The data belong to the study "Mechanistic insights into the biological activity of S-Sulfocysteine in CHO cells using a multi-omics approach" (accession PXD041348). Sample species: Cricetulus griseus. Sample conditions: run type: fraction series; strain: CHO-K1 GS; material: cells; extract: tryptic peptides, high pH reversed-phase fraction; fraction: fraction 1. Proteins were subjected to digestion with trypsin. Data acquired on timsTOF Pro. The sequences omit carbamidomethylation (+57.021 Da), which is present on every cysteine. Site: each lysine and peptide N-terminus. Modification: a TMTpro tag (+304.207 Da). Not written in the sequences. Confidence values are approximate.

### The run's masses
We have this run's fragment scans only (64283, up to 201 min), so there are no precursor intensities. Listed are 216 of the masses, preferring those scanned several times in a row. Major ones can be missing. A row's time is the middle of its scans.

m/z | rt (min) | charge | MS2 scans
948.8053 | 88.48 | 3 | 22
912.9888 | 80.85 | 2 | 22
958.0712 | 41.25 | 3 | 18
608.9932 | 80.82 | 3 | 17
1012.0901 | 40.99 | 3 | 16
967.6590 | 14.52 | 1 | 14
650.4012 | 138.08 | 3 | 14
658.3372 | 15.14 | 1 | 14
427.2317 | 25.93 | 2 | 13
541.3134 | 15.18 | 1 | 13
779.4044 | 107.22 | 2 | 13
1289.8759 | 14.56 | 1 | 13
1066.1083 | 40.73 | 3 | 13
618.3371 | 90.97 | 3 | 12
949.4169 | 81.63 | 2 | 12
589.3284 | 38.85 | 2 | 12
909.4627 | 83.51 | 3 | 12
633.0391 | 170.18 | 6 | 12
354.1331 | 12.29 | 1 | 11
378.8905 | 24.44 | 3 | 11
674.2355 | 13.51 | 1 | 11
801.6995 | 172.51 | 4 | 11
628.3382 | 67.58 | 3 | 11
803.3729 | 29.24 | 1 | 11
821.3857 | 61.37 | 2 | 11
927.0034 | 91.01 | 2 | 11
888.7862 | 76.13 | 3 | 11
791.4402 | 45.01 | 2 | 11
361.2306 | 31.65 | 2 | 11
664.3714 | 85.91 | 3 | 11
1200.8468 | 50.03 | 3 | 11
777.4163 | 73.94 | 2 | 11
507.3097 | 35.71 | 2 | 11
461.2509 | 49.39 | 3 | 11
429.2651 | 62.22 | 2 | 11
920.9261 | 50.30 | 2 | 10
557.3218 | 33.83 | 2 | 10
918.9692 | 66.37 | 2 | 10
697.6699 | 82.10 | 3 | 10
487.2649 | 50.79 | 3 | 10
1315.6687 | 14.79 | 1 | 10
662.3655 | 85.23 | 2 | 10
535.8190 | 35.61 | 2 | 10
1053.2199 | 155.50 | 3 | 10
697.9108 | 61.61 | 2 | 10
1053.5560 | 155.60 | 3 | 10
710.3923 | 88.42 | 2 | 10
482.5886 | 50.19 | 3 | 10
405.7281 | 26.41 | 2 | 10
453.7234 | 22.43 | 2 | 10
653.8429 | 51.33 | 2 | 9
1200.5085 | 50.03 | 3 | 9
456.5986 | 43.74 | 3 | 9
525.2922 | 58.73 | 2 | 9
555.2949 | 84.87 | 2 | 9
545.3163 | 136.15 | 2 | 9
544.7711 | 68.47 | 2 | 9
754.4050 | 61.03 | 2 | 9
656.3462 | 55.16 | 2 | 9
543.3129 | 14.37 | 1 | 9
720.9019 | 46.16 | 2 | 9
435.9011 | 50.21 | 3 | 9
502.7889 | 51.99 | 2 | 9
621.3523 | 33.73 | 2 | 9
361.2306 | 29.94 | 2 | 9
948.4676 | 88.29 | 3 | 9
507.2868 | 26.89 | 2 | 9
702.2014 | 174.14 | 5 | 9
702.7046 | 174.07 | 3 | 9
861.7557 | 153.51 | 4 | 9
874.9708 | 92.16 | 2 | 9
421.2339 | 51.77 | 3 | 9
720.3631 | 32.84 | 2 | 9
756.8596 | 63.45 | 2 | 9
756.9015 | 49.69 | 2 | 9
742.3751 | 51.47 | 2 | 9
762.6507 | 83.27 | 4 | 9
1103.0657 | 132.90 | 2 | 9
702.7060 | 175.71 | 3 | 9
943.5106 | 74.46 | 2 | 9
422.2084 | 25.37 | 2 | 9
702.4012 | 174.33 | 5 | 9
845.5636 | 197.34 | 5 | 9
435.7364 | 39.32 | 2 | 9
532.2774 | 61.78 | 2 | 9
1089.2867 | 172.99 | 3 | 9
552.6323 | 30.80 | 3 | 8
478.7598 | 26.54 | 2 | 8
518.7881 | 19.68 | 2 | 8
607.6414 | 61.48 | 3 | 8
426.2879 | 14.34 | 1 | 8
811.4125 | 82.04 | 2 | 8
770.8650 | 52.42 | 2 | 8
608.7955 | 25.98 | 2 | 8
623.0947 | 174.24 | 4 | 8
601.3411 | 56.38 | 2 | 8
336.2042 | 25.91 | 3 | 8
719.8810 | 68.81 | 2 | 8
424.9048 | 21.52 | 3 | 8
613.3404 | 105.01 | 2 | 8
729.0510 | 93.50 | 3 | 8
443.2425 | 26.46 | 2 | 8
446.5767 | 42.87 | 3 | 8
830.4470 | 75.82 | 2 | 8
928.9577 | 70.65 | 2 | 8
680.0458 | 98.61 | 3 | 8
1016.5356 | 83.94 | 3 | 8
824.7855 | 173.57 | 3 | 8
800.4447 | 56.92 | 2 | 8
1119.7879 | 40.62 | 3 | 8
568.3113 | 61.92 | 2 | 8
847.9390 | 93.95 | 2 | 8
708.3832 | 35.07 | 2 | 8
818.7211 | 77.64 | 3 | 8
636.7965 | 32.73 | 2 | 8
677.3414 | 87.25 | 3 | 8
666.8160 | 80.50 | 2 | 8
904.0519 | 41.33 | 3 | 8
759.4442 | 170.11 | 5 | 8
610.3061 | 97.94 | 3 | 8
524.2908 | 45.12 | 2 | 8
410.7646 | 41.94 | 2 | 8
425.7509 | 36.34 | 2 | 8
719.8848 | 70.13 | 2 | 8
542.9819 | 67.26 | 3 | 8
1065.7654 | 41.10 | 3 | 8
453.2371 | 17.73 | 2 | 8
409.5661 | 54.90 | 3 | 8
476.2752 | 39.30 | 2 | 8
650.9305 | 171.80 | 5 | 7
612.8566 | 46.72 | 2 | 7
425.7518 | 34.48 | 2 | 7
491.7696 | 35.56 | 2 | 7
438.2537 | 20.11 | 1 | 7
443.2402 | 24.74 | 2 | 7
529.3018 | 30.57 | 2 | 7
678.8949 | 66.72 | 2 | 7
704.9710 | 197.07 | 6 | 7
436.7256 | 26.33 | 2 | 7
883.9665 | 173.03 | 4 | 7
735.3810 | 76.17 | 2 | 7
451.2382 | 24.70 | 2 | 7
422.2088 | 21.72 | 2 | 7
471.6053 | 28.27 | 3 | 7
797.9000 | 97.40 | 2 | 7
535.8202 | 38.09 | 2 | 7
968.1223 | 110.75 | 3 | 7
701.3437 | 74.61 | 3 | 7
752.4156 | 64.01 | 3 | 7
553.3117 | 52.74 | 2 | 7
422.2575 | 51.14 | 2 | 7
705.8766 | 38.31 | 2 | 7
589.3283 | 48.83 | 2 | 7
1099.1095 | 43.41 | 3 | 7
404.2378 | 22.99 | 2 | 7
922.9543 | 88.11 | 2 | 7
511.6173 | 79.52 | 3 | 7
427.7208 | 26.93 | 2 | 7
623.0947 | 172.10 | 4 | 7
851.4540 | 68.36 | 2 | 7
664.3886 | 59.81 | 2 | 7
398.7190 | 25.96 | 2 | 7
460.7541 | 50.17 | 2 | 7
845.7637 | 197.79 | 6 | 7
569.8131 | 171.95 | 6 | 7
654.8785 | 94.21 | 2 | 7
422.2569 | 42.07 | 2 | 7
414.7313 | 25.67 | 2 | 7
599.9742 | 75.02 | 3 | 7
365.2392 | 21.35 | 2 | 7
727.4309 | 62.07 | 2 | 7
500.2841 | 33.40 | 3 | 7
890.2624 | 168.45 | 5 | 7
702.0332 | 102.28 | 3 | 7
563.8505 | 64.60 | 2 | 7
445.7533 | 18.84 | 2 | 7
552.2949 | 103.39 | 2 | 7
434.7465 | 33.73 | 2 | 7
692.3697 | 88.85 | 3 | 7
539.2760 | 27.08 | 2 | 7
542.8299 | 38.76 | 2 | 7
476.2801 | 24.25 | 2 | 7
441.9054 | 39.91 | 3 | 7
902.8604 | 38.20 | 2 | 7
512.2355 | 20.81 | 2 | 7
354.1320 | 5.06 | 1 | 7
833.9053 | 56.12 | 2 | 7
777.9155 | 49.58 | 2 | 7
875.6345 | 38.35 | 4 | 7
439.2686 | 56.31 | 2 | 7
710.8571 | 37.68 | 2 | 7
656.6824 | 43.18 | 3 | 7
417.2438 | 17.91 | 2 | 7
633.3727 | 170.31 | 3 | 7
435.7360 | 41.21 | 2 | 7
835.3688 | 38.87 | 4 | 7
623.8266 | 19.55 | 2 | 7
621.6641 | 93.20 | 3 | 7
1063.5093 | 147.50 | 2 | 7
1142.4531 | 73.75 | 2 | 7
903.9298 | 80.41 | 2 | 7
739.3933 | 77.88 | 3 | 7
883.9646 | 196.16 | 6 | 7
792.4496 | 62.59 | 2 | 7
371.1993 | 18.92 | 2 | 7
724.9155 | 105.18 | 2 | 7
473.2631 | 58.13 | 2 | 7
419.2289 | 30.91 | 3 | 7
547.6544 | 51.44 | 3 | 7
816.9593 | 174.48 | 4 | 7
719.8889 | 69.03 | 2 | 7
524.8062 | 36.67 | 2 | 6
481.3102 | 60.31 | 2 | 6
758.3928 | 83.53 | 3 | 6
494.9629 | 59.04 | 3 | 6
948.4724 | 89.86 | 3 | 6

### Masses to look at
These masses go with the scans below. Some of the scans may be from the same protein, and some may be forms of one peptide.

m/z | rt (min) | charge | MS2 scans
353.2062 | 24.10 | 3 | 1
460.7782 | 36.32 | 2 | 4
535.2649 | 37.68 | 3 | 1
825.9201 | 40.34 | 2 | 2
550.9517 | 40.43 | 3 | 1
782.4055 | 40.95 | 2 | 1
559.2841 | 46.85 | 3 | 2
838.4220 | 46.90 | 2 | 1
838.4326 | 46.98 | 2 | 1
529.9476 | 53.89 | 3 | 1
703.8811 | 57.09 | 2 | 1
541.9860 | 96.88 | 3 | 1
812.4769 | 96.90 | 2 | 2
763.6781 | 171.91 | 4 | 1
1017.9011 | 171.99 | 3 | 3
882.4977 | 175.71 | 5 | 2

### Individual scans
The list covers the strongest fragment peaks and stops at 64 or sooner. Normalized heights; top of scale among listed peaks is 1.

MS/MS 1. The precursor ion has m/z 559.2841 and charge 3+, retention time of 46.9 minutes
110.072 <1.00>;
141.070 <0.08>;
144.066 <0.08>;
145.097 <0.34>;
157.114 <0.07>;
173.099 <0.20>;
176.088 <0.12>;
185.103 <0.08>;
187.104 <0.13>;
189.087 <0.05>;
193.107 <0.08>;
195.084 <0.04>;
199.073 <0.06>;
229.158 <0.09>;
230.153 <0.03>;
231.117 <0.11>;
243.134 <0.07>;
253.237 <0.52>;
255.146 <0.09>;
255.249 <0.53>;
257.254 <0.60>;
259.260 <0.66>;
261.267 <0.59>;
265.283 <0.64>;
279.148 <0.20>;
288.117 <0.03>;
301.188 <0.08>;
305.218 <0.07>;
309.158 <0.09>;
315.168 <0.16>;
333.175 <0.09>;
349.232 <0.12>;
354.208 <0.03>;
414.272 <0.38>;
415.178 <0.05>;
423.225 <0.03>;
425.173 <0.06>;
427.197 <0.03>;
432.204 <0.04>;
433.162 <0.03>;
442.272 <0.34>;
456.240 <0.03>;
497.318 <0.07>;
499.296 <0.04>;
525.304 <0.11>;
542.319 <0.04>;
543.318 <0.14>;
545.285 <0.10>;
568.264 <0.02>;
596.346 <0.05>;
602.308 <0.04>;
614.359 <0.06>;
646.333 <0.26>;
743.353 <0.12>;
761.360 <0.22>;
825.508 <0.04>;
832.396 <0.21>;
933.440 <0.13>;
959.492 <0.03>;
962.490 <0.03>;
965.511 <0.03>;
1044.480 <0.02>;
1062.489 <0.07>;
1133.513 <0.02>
Candidates, best first: {"HTAETADTLCPR": "99%"}
Protein: Isoleucine--tRNA ligase, mitochondrial (Iars2, A0A8C2MXZ6)
Assignments: 110.072: imm(H); 255.146: y2-NH3; 288.117: internal TAD; 414.272: a1; 415.178: y3-NH3; 432.204: y3; 442.272: b1; 525.304: b2-H2O; 543.318: b2; 545.285: y4; 596.346: b3-H2O; 614.359: b3; 646.333: y5; 743.353: y6-H2O; 761.360: y6; 832.396: y7; 933.440: y8; 1044.480: y9-H2O; 1062.489: y9; 1133.513: y10

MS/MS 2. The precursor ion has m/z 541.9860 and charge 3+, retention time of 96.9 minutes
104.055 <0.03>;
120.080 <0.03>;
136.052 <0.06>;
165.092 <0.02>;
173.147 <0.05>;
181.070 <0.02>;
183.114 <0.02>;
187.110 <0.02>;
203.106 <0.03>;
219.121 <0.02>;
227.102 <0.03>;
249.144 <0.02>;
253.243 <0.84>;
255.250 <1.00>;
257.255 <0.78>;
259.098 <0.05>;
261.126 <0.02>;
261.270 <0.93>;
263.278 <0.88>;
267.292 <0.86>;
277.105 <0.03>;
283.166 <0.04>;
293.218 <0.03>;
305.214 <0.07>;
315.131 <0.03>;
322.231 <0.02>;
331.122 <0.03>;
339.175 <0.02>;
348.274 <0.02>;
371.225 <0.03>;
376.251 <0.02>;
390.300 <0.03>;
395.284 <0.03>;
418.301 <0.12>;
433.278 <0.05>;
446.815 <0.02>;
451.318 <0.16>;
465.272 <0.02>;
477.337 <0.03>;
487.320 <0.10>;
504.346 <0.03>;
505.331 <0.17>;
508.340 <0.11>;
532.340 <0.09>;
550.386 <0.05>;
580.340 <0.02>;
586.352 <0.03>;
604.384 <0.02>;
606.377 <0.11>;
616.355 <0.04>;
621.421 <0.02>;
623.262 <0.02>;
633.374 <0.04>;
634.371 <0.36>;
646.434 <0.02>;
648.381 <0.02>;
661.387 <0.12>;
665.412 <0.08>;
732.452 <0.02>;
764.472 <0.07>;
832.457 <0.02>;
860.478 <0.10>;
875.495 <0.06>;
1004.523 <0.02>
Candidates, best first: {"ISEPEVDVK": "99%"}
Protein: E3 ubiquitin-protein ligase listerin (Ltn1, A0A8C2MX58)
Assignments: 305.214: tag ion; 390.300: a1; 418.301: b1; 451.318: y1; 477.337: a2; 487.320: b2-H2O; 505.331: b2; 550.386: y2; 606.377: a3; 616.355: b3-H2O; 634.371: b3; 648.381: y3-NH3; 665.412: y3; 764.472: y4; 860.478: b5

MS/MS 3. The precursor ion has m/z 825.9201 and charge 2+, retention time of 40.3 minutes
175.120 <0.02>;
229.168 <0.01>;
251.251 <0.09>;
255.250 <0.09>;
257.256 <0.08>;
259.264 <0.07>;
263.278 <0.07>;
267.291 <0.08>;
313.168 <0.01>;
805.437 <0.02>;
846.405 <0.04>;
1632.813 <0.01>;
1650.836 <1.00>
Candidates, best first: {"SVAGADSPQSSANR": "60%"}
Protein: Isoleucine--tRNA ligase, mitochondrial (Iars2, A0A8C2MXZ6), if the peptide is right
Assignments: 175.120: y1; 805.437: b6; 846.405: y8; 1650.836: precursor

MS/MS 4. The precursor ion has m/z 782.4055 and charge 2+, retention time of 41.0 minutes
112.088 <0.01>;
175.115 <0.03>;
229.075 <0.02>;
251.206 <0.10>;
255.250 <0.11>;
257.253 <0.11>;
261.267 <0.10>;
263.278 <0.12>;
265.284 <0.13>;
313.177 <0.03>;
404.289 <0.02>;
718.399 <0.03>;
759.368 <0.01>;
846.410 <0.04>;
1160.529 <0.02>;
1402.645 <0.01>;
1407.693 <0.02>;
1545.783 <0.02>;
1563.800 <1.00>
Candidates, best first: {"VAGADSPQSSANR": "90%"}
Protein: Isoleucine--tRNA ligase, mitochondrial (Iars2, A0A8C2MXZ6)
Assignments: 112.088: imm(R-NH3); 404.289: b1; 718.399: b5; 759.368: y7; 846.410: y8; 1160.529: y12; 1563.800: precursor

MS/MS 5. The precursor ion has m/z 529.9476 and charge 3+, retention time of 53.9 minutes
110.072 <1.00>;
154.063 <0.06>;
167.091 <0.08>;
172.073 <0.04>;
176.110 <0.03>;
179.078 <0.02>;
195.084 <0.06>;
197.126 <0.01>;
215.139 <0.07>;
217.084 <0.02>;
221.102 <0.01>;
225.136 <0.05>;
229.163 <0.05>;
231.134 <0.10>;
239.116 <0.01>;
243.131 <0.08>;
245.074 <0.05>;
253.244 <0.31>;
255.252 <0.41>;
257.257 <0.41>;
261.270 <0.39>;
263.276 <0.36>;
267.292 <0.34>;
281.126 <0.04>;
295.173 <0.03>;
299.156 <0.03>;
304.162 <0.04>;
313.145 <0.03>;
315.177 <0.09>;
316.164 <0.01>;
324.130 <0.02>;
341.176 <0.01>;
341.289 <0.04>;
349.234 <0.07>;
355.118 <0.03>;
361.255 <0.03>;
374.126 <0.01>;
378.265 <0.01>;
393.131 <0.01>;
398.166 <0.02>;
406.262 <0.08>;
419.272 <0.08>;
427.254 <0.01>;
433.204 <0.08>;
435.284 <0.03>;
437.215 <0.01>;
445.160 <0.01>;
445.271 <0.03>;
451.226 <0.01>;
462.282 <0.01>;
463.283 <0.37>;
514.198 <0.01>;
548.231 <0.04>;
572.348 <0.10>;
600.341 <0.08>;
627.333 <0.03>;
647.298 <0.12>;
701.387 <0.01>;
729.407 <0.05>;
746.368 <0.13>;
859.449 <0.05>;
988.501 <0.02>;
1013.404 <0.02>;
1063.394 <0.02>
Candidates, best first: {"TGHEIVVDEER": "99%"}
Protein: Large ribosomal subunit protein uL1m (LOC100760353, A0A9J7EZS7)
Assignments: 110.072: imm(H); 304.162: y2; 324.130: internal GHE; 378.265: a1; 406.262: b1; 427.254: internal IVVD; 433.204: y3; 435.284: a2; 437.215: internal GHEI; 445.271: b2-H2O; 463.283: b2; 548.231: y4; 572.348: a3; 600.341: b3; 647.298: y5; 746.368: y6; 859.449: y7; 988.501: y8

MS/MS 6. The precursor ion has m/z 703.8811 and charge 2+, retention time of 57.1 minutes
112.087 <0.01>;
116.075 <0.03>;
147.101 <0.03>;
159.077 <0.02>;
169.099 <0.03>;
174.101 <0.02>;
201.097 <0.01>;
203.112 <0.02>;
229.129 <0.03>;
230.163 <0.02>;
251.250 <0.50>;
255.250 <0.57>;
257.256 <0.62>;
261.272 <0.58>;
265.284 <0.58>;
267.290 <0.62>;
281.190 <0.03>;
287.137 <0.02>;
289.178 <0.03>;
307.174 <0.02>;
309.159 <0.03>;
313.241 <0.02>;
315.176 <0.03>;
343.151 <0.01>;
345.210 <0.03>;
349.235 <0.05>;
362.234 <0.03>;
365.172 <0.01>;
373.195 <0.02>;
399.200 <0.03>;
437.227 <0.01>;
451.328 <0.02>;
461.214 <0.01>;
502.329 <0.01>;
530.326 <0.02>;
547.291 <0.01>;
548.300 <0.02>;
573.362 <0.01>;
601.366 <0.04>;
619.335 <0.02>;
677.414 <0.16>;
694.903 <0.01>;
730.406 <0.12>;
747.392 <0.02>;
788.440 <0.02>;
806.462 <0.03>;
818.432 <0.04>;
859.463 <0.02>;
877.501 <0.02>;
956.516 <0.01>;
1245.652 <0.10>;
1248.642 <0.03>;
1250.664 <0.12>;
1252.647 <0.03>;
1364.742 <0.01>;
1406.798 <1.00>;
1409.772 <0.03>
Candidates, best first: {"NEAQAIETAR": "50%"}
Protein: Ubiquitin-conjugating enzyme E2 N (Ube2n, A0A8C2M7Y3), if the peptide is right
Assignments: 112.087: imm(R-NH3); 229.129: y2-NH3; 548.300: b2; 619.335: b3; 747.392: b4; 818.432: b5; 859.463: y8

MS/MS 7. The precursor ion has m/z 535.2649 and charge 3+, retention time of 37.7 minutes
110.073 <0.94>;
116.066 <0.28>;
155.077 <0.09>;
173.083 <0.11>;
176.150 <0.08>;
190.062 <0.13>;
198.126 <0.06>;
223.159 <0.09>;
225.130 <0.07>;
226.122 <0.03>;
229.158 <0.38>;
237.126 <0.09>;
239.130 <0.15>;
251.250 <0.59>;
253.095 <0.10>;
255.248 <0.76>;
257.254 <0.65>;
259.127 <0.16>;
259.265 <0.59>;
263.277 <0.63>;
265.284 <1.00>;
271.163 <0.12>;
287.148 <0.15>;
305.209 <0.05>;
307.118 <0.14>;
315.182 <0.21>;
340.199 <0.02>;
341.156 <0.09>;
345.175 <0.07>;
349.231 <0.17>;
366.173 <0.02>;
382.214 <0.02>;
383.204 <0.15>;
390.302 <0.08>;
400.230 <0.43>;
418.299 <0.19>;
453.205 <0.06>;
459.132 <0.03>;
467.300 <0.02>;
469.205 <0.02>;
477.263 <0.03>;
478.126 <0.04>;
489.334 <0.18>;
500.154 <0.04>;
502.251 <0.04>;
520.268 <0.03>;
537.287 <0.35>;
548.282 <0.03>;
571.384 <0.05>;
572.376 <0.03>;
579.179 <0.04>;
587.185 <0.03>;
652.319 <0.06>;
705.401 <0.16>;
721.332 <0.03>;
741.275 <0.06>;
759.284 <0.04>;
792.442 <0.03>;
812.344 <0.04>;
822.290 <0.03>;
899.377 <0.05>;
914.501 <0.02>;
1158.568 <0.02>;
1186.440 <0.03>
Candidates, best first: {"LATDSCDHPQR": "99%"}
Protein: Nicotinamide-nucleotide adenylyltransferase (Nmnat1, A0A9J7K2S8)
Assignments: 110.073: imm(H); 383.204: y3-NH3; 390.302: a1; 400.230: y3; 418.299: b1; 478.126: internal DSCD; 489.334: b2; 500.154: internal SCDH; 520.268: y4-NH3; 537.287: y4; 572.376: b3-H2O; 652.319: y5; 705.401: b4; 792.442: b5; 812.344: y6; 899.377: y7

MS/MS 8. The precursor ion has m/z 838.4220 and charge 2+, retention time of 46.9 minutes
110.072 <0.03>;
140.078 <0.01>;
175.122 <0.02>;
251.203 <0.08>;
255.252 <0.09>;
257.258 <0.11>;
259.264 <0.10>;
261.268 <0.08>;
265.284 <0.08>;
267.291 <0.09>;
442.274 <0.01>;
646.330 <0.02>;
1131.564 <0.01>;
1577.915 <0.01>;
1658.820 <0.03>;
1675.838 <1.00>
Candidates, best first: {"HTAETADTLCPR": "90%"}
Protein: Isoleucine--tRNA ligase, mitochondrial (Iars2, A0A8C2MXZ6)
Assignments: 110.072: imm(H); 175.122: y1; 442.274: b1; 646.330: y5; 1131.564: b8; 1675.838: precursor

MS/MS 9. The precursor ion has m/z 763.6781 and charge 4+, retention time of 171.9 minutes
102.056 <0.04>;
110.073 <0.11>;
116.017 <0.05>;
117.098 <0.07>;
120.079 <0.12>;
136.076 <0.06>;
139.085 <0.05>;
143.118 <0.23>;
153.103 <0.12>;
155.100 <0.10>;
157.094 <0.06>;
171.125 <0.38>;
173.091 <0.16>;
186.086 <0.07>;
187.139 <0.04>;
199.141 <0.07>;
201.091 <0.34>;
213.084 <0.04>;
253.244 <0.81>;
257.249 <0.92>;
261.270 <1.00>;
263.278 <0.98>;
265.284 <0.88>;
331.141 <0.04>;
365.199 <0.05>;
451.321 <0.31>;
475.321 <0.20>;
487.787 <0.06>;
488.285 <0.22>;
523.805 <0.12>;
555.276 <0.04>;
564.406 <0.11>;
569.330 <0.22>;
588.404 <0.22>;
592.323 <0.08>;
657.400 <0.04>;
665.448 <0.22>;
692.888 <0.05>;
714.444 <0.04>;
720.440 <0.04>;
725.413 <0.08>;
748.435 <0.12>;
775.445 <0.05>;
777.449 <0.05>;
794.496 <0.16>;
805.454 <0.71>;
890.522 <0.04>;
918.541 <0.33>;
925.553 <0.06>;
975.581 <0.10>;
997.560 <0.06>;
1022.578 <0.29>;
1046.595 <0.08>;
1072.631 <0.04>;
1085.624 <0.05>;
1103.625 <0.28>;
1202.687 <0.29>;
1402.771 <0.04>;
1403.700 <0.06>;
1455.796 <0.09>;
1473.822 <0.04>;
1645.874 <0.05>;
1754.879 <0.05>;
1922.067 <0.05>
Candidates, best first: {"GLLCGLGAGVAEAVVVVCPMETIK": "99%"}
Protein: Tricarboxylate transport protein, mitochondrial (Slc25a1, A0A8C2N1N5)
Assignments: 102.056: imm(E); 186.086: internal GAG; 451.321: y1; 475.321: b2; 564.406: y2; 588.404: b3; 665.448: y3; 720.440: a4; 748.435: b4; 794.496: y4; 805.454: b5; 918.541: b6; 1022.578: y6; 1046.595: b8; 1085.624: b9-H2O; 1103.625: b9; 1202.687: b10; 1402.771: b12; 1455.796: b13-H2O; 1473.822: b13

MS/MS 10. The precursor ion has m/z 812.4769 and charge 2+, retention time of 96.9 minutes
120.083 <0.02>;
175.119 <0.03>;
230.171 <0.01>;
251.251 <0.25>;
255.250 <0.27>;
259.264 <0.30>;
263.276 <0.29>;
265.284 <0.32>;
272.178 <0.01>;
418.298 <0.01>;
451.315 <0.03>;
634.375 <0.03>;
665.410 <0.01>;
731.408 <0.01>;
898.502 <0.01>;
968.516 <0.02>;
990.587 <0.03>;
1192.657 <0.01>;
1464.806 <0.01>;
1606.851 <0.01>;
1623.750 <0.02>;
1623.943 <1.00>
Same neutral mass as scan 2, in a different charge state and at about the same time. Shared peaks include that scan's b1, b3, y1 and y3.
Candidates, best first: {"ISEPEVDVK": "90%"}
Protein: E3 ubiquitin-protein ligase listerin (Ltn1, A0A8C2MX58)
Assignments: 418.298: b1; 451.315: y1; 634.375: b3; 665.410: y3; 990.587: y6; 1623.943: precursor

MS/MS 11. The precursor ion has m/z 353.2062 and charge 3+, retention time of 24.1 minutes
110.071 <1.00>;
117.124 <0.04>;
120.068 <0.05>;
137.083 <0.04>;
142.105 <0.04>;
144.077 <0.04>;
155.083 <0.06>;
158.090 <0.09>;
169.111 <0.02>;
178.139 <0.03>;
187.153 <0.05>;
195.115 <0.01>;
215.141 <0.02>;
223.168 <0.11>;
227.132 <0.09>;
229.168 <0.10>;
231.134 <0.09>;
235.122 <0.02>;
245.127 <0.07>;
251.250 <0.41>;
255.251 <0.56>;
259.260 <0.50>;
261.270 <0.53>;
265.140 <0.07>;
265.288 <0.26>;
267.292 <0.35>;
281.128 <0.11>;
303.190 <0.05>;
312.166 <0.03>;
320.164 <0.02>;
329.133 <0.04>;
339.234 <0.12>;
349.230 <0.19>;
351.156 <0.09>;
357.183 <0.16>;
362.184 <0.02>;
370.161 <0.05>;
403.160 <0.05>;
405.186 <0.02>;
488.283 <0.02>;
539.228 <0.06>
Candidates, best first: no confident match

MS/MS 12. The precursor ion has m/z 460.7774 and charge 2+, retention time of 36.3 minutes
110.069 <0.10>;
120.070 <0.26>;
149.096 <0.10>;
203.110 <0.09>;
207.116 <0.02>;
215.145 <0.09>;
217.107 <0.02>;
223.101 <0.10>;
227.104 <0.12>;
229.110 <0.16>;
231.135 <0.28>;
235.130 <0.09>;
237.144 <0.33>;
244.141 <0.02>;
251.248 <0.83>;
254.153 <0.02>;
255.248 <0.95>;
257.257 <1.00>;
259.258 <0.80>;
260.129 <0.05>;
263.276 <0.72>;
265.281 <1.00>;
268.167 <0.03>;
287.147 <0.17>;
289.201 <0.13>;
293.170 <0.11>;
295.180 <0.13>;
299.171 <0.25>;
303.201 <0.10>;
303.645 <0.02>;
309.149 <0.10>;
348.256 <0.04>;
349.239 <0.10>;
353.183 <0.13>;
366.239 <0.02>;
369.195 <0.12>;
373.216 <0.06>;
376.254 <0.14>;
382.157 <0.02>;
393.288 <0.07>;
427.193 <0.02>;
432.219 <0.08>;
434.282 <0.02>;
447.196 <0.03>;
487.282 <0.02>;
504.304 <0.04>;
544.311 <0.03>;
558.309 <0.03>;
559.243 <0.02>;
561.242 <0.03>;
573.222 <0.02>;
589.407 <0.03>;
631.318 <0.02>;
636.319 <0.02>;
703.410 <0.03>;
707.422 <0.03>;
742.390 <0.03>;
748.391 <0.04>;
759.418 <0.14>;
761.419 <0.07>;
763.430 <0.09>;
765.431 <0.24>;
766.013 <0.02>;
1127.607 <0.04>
Candidates, best first: none found

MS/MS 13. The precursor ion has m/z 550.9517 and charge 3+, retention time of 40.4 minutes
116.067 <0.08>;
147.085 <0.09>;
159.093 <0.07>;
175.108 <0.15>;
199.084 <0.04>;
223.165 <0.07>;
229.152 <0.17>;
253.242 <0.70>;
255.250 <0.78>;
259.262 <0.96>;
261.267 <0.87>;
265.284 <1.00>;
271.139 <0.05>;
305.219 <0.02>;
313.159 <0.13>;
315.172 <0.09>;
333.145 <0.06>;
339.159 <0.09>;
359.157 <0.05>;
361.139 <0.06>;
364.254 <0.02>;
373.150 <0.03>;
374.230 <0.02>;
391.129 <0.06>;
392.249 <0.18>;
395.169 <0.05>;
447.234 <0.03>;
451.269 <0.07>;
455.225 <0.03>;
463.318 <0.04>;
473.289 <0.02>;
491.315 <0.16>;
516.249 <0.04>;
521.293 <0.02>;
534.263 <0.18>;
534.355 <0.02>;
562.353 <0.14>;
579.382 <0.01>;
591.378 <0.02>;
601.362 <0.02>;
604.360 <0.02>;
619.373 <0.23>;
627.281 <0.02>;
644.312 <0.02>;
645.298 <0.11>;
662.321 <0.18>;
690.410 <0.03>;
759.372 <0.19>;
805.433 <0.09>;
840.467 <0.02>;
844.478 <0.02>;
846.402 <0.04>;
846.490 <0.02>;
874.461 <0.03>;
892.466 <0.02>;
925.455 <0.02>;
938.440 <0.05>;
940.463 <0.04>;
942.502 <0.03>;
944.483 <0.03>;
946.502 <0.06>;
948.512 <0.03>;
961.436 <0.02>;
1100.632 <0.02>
Compared with scan 4, this peptide measures about 87.04 Da heavier. Recurring here: that scan's y7 and y8. Shifted by that mass: that scan's b1 to 491.315 (b2 here), b5 to 805.433 (b6 here).
Candidates, best first: {"SVAGADSPQSSANR": "99%"}
Protein: Isoleucine--tRNA ligase, mitochondrial (Iars2, A0A8C2MXZ6)
Assignments: 364.254: a1; 392.249: b1; 447.234: y4; 463.318: a2; 491.315: b2; 516.249: y5-H2O; 534.263: y5; 534.355: a3; 562.353: b3; 591.378: a4; 601.362: b4-H2O; 619.373: b4; 644.312: y6-H2O; 645.298: y6-NH3; 662.321: y6; 690.410: b5; 759.372: y7; 805.433: b6; 846.402: y8; 874.461: b7-H2O; 892.466: b7; 961.436: y9

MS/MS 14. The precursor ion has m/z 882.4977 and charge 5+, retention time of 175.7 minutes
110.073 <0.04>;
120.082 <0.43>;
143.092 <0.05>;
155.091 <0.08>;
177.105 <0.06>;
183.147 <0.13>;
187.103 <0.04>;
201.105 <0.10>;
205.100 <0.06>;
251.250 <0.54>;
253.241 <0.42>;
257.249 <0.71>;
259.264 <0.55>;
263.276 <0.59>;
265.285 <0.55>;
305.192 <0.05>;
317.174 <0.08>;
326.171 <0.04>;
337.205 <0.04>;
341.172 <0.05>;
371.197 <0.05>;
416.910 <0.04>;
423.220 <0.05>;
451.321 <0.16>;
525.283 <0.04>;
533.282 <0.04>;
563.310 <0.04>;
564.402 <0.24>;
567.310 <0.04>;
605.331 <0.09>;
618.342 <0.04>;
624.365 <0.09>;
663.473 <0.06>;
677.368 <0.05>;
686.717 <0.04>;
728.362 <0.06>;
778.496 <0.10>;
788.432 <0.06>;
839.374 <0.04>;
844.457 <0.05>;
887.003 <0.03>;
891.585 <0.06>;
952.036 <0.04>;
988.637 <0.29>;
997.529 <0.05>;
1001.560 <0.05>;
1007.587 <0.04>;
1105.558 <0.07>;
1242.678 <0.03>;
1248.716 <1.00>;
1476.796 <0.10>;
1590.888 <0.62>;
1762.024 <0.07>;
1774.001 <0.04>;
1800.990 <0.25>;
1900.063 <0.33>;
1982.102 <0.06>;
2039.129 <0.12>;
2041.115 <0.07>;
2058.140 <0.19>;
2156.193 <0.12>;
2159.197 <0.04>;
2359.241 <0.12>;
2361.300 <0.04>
Candidates, best first: {"GENPNKPMNPLVTGVFGAIAGAASVFGNTPLDVIK": "90%"}
Protein: Tricarboxylate transport protein, mitochondrial (Slc25a1, A0A8C2N1N5)
Assignments: 120.082: imm(F); 326.171: internal PLD; 451.321: y1; 564.402: y2; 605.331: b3; 663.473: y3; 778.496: y4; 844.457: b10^2+; 891.585: y5; 988.637: y6; 1248.716: b6; 1476.796: b8; 1800.990: b11; 1900.063: b12; 2041.115: b14-NH3; 2058.140: b14; 2361.300: b17

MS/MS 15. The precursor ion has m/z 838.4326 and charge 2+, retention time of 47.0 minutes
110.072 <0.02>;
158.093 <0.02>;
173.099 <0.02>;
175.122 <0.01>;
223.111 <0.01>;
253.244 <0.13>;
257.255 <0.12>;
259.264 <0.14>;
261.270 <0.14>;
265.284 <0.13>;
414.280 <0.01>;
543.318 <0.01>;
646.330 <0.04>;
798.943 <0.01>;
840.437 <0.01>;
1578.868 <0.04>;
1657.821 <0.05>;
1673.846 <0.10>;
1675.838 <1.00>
Candidates, best first: {"HTAETADTLCPR": "90%"}
Protein: Isoleucine--tRNA ligase, mitochondrial (Iars2, A0A8C2MXZ6)
Assignments: 110.072: imm(H); 158.093: y1-NH3; 175.122: y1; 414.280: a1; 543.318: b2; 646.330: y5; 1675.838: precursor

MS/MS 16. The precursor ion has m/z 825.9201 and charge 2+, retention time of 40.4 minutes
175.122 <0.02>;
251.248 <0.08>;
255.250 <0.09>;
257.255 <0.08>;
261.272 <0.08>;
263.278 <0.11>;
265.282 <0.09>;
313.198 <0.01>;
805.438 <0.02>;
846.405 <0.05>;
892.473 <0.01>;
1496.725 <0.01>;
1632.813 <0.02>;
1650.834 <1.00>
Same neutral mass as scan 13, at another charge and at about the same time. Shared peaks include that scan's b6, b7 and y8.
Candidates, best first: {"SVAGADSPQSSANR": "60%"}
Protein: Isoleucine--tRNA ligase, mitochondrial (Iars2, A0A8C2MXZ6), if the peptide is right
Assignments: 175.122: y1; 805.438: b6; 846.405: y8; 892.473: b7; 1650.834: precursor

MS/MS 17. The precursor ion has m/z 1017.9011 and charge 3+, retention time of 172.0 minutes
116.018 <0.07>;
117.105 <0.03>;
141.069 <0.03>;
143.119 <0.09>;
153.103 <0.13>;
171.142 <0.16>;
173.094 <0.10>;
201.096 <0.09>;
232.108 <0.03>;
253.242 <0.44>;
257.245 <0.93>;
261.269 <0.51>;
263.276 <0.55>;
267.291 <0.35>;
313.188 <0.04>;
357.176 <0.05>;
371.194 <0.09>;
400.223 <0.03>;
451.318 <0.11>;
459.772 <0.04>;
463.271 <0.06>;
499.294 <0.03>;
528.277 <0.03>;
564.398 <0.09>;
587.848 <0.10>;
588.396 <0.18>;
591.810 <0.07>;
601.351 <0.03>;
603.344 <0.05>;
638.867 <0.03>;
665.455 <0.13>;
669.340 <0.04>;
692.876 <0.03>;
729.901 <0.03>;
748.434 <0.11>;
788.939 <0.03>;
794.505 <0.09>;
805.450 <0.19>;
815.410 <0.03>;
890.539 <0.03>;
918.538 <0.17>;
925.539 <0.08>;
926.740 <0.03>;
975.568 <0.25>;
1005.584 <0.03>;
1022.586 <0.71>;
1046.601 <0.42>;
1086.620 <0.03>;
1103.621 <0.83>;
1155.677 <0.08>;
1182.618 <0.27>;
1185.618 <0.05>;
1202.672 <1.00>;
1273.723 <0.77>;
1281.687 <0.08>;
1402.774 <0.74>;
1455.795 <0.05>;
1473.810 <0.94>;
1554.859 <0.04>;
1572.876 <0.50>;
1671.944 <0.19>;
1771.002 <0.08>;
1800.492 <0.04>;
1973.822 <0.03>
Same neutral mass as scan 9, in a different charge state and at about the same time. Shared peaks include scan 9's b10, b12, b13, y1, y2, y3, y4 and y6.
Candidates, best first: {"GLLCGLGAGVAEAVVVVCPMETIK": "99%"}
Protein: Tricarboxylate transport protein, mitochondrial (Slc25a1, A0A8C2N1N5)
Assignments: 357.176: internal GVAE; 371.194: internal VAEA; 451.318: y1; 463.271: y5^2+; 564.398: y2; 588.396: b3; 591.810: y7^2+; 665.455: y3; 748.434: b4; 794.505: y4; 805.450: b5; 890.539: a6; 918.538: b6; 925.539: y5; 975.568: b7; 1022.586: y6; 1046.601: b8; 1103.621: b9; 1182.618: y7; 1202.672: b10; 1273.723: b11; 1281.687: y8; 1402.774: b12; 1455.795: b13-H2O; 1473.810: b13; 1554.859: b14-H2O; 1572.876: b14; 1671.944: b15; 1771.002: b16

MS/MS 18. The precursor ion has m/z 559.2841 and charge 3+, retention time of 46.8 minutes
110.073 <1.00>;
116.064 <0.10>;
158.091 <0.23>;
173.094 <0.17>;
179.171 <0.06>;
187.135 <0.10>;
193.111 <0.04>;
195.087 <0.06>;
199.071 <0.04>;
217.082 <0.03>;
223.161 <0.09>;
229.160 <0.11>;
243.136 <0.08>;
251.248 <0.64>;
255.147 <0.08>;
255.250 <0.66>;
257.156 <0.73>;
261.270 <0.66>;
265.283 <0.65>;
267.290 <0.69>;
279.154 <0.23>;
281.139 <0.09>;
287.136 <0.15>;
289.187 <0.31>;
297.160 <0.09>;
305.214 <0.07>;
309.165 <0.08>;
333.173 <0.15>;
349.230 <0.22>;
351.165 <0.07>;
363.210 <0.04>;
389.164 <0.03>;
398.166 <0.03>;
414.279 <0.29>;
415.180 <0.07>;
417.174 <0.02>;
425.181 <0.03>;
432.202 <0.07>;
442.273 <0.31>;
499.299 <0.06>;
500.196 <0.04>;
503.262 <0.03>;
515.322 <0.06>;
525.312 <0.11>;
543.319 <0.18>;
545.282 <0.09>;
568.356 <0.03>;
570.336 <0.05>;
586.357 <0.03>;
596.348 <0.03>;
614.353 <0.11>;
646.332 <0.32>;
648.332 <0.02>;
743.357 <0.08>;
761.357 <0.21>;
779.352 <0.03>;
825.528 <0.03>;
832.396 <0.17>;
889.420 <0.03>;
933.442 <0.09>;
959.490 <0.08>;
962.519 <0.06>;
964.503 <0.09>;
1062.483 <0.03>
Same precursor as scan 1 and at about the same time. The peaks in common include that scan's b3, y3, y4, y5, y6, y7, y8 and y9.
Candidates, best first: {"HTAETADTLCPR": "99%"}
Protein: Isoleucine--tRNA ligase, mitochondrial (Iars2, A0A8C2MXZ6)
Assignments: 110.073: imm(H); 158.091: y1-NH3; 255.147: y2-NH3; 305.214: tag ion; 389.164: internal TADT; 414.279: a1; 432.202: y3; 442.273: b1; 515.322: a2; 525.312: b2-H2O; 543.319: b2; 545.282: y4; 586.357: a3; 596.348: b3-H2O; 614.353: b3; 646.332: y5; 761.357: y6; 832.396: y7; 933.442: y8; 1062.483: y9

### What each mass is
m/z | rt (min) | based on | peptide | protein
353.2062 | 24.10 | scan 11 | no label | -
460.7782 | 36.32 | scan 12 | no label | -
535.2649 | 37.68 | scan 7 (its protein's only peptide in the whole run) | LATDSCDHPQR | Nmnat1 (rests on one peptide)
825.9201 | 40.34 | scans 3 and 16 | SVAGADSPQSSANR (uncertain) | Iars2, if the peptide is right
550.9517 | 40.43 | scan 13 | SVAGADSPQSSANR | Iars2
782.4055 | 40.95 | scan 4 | VAGADSPQSSANR | Iars2
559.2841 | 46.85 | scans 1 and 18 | HTAETADTLCPR | Iars2
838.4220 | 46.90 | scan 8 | HTAETADTLCPR | Iars2
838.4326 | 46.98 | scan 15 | HTAETADTLCPR | Iars2
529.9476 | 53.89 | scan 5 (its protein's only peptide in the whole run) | TGHEIVVDEER | Large ribosomal subunit protein uL1m (A0A9J7EZS7) (rests on one peptide)
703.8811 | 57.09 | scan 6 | NEAQAIETAR (uncertain) | Ube2n, if the peptide is right
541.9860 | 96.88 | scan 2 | ISEPEVDVK | Ltn1
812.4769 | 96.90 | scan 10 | ISEPEVDVK | Ltn1
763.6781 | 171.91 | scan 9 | GLLCGLGAGVAEAVVVVCPMETIK | Slc25a1
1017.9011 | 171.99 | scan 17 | GLLCGLGAGVAEAVVVVCPMETIK | Slc25a1
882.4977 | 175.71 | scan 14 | GENPNKPMNPLVTGVFGAIAGAASVFGNTPLDVIK | Slc25a1

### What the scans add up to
- Scans 1, 4, 8, 13, 15 and 18: 3 peptides of Isoleucine--tRNA ligase, mitochondrial (Iars2, A0A8C2MXZ6). These scans cover residues 44-57 and 993-1004 of its 1012 residues. Scans 3 and 16 may belong here too.
- Scans 9, 14 and 17: 2 peptides of Tricarboxylate transport protein, mitochondrial (Slc25a1, A0A8C2N1N5). These scans cover residues 124-147 and 211-245 of its 311 residues.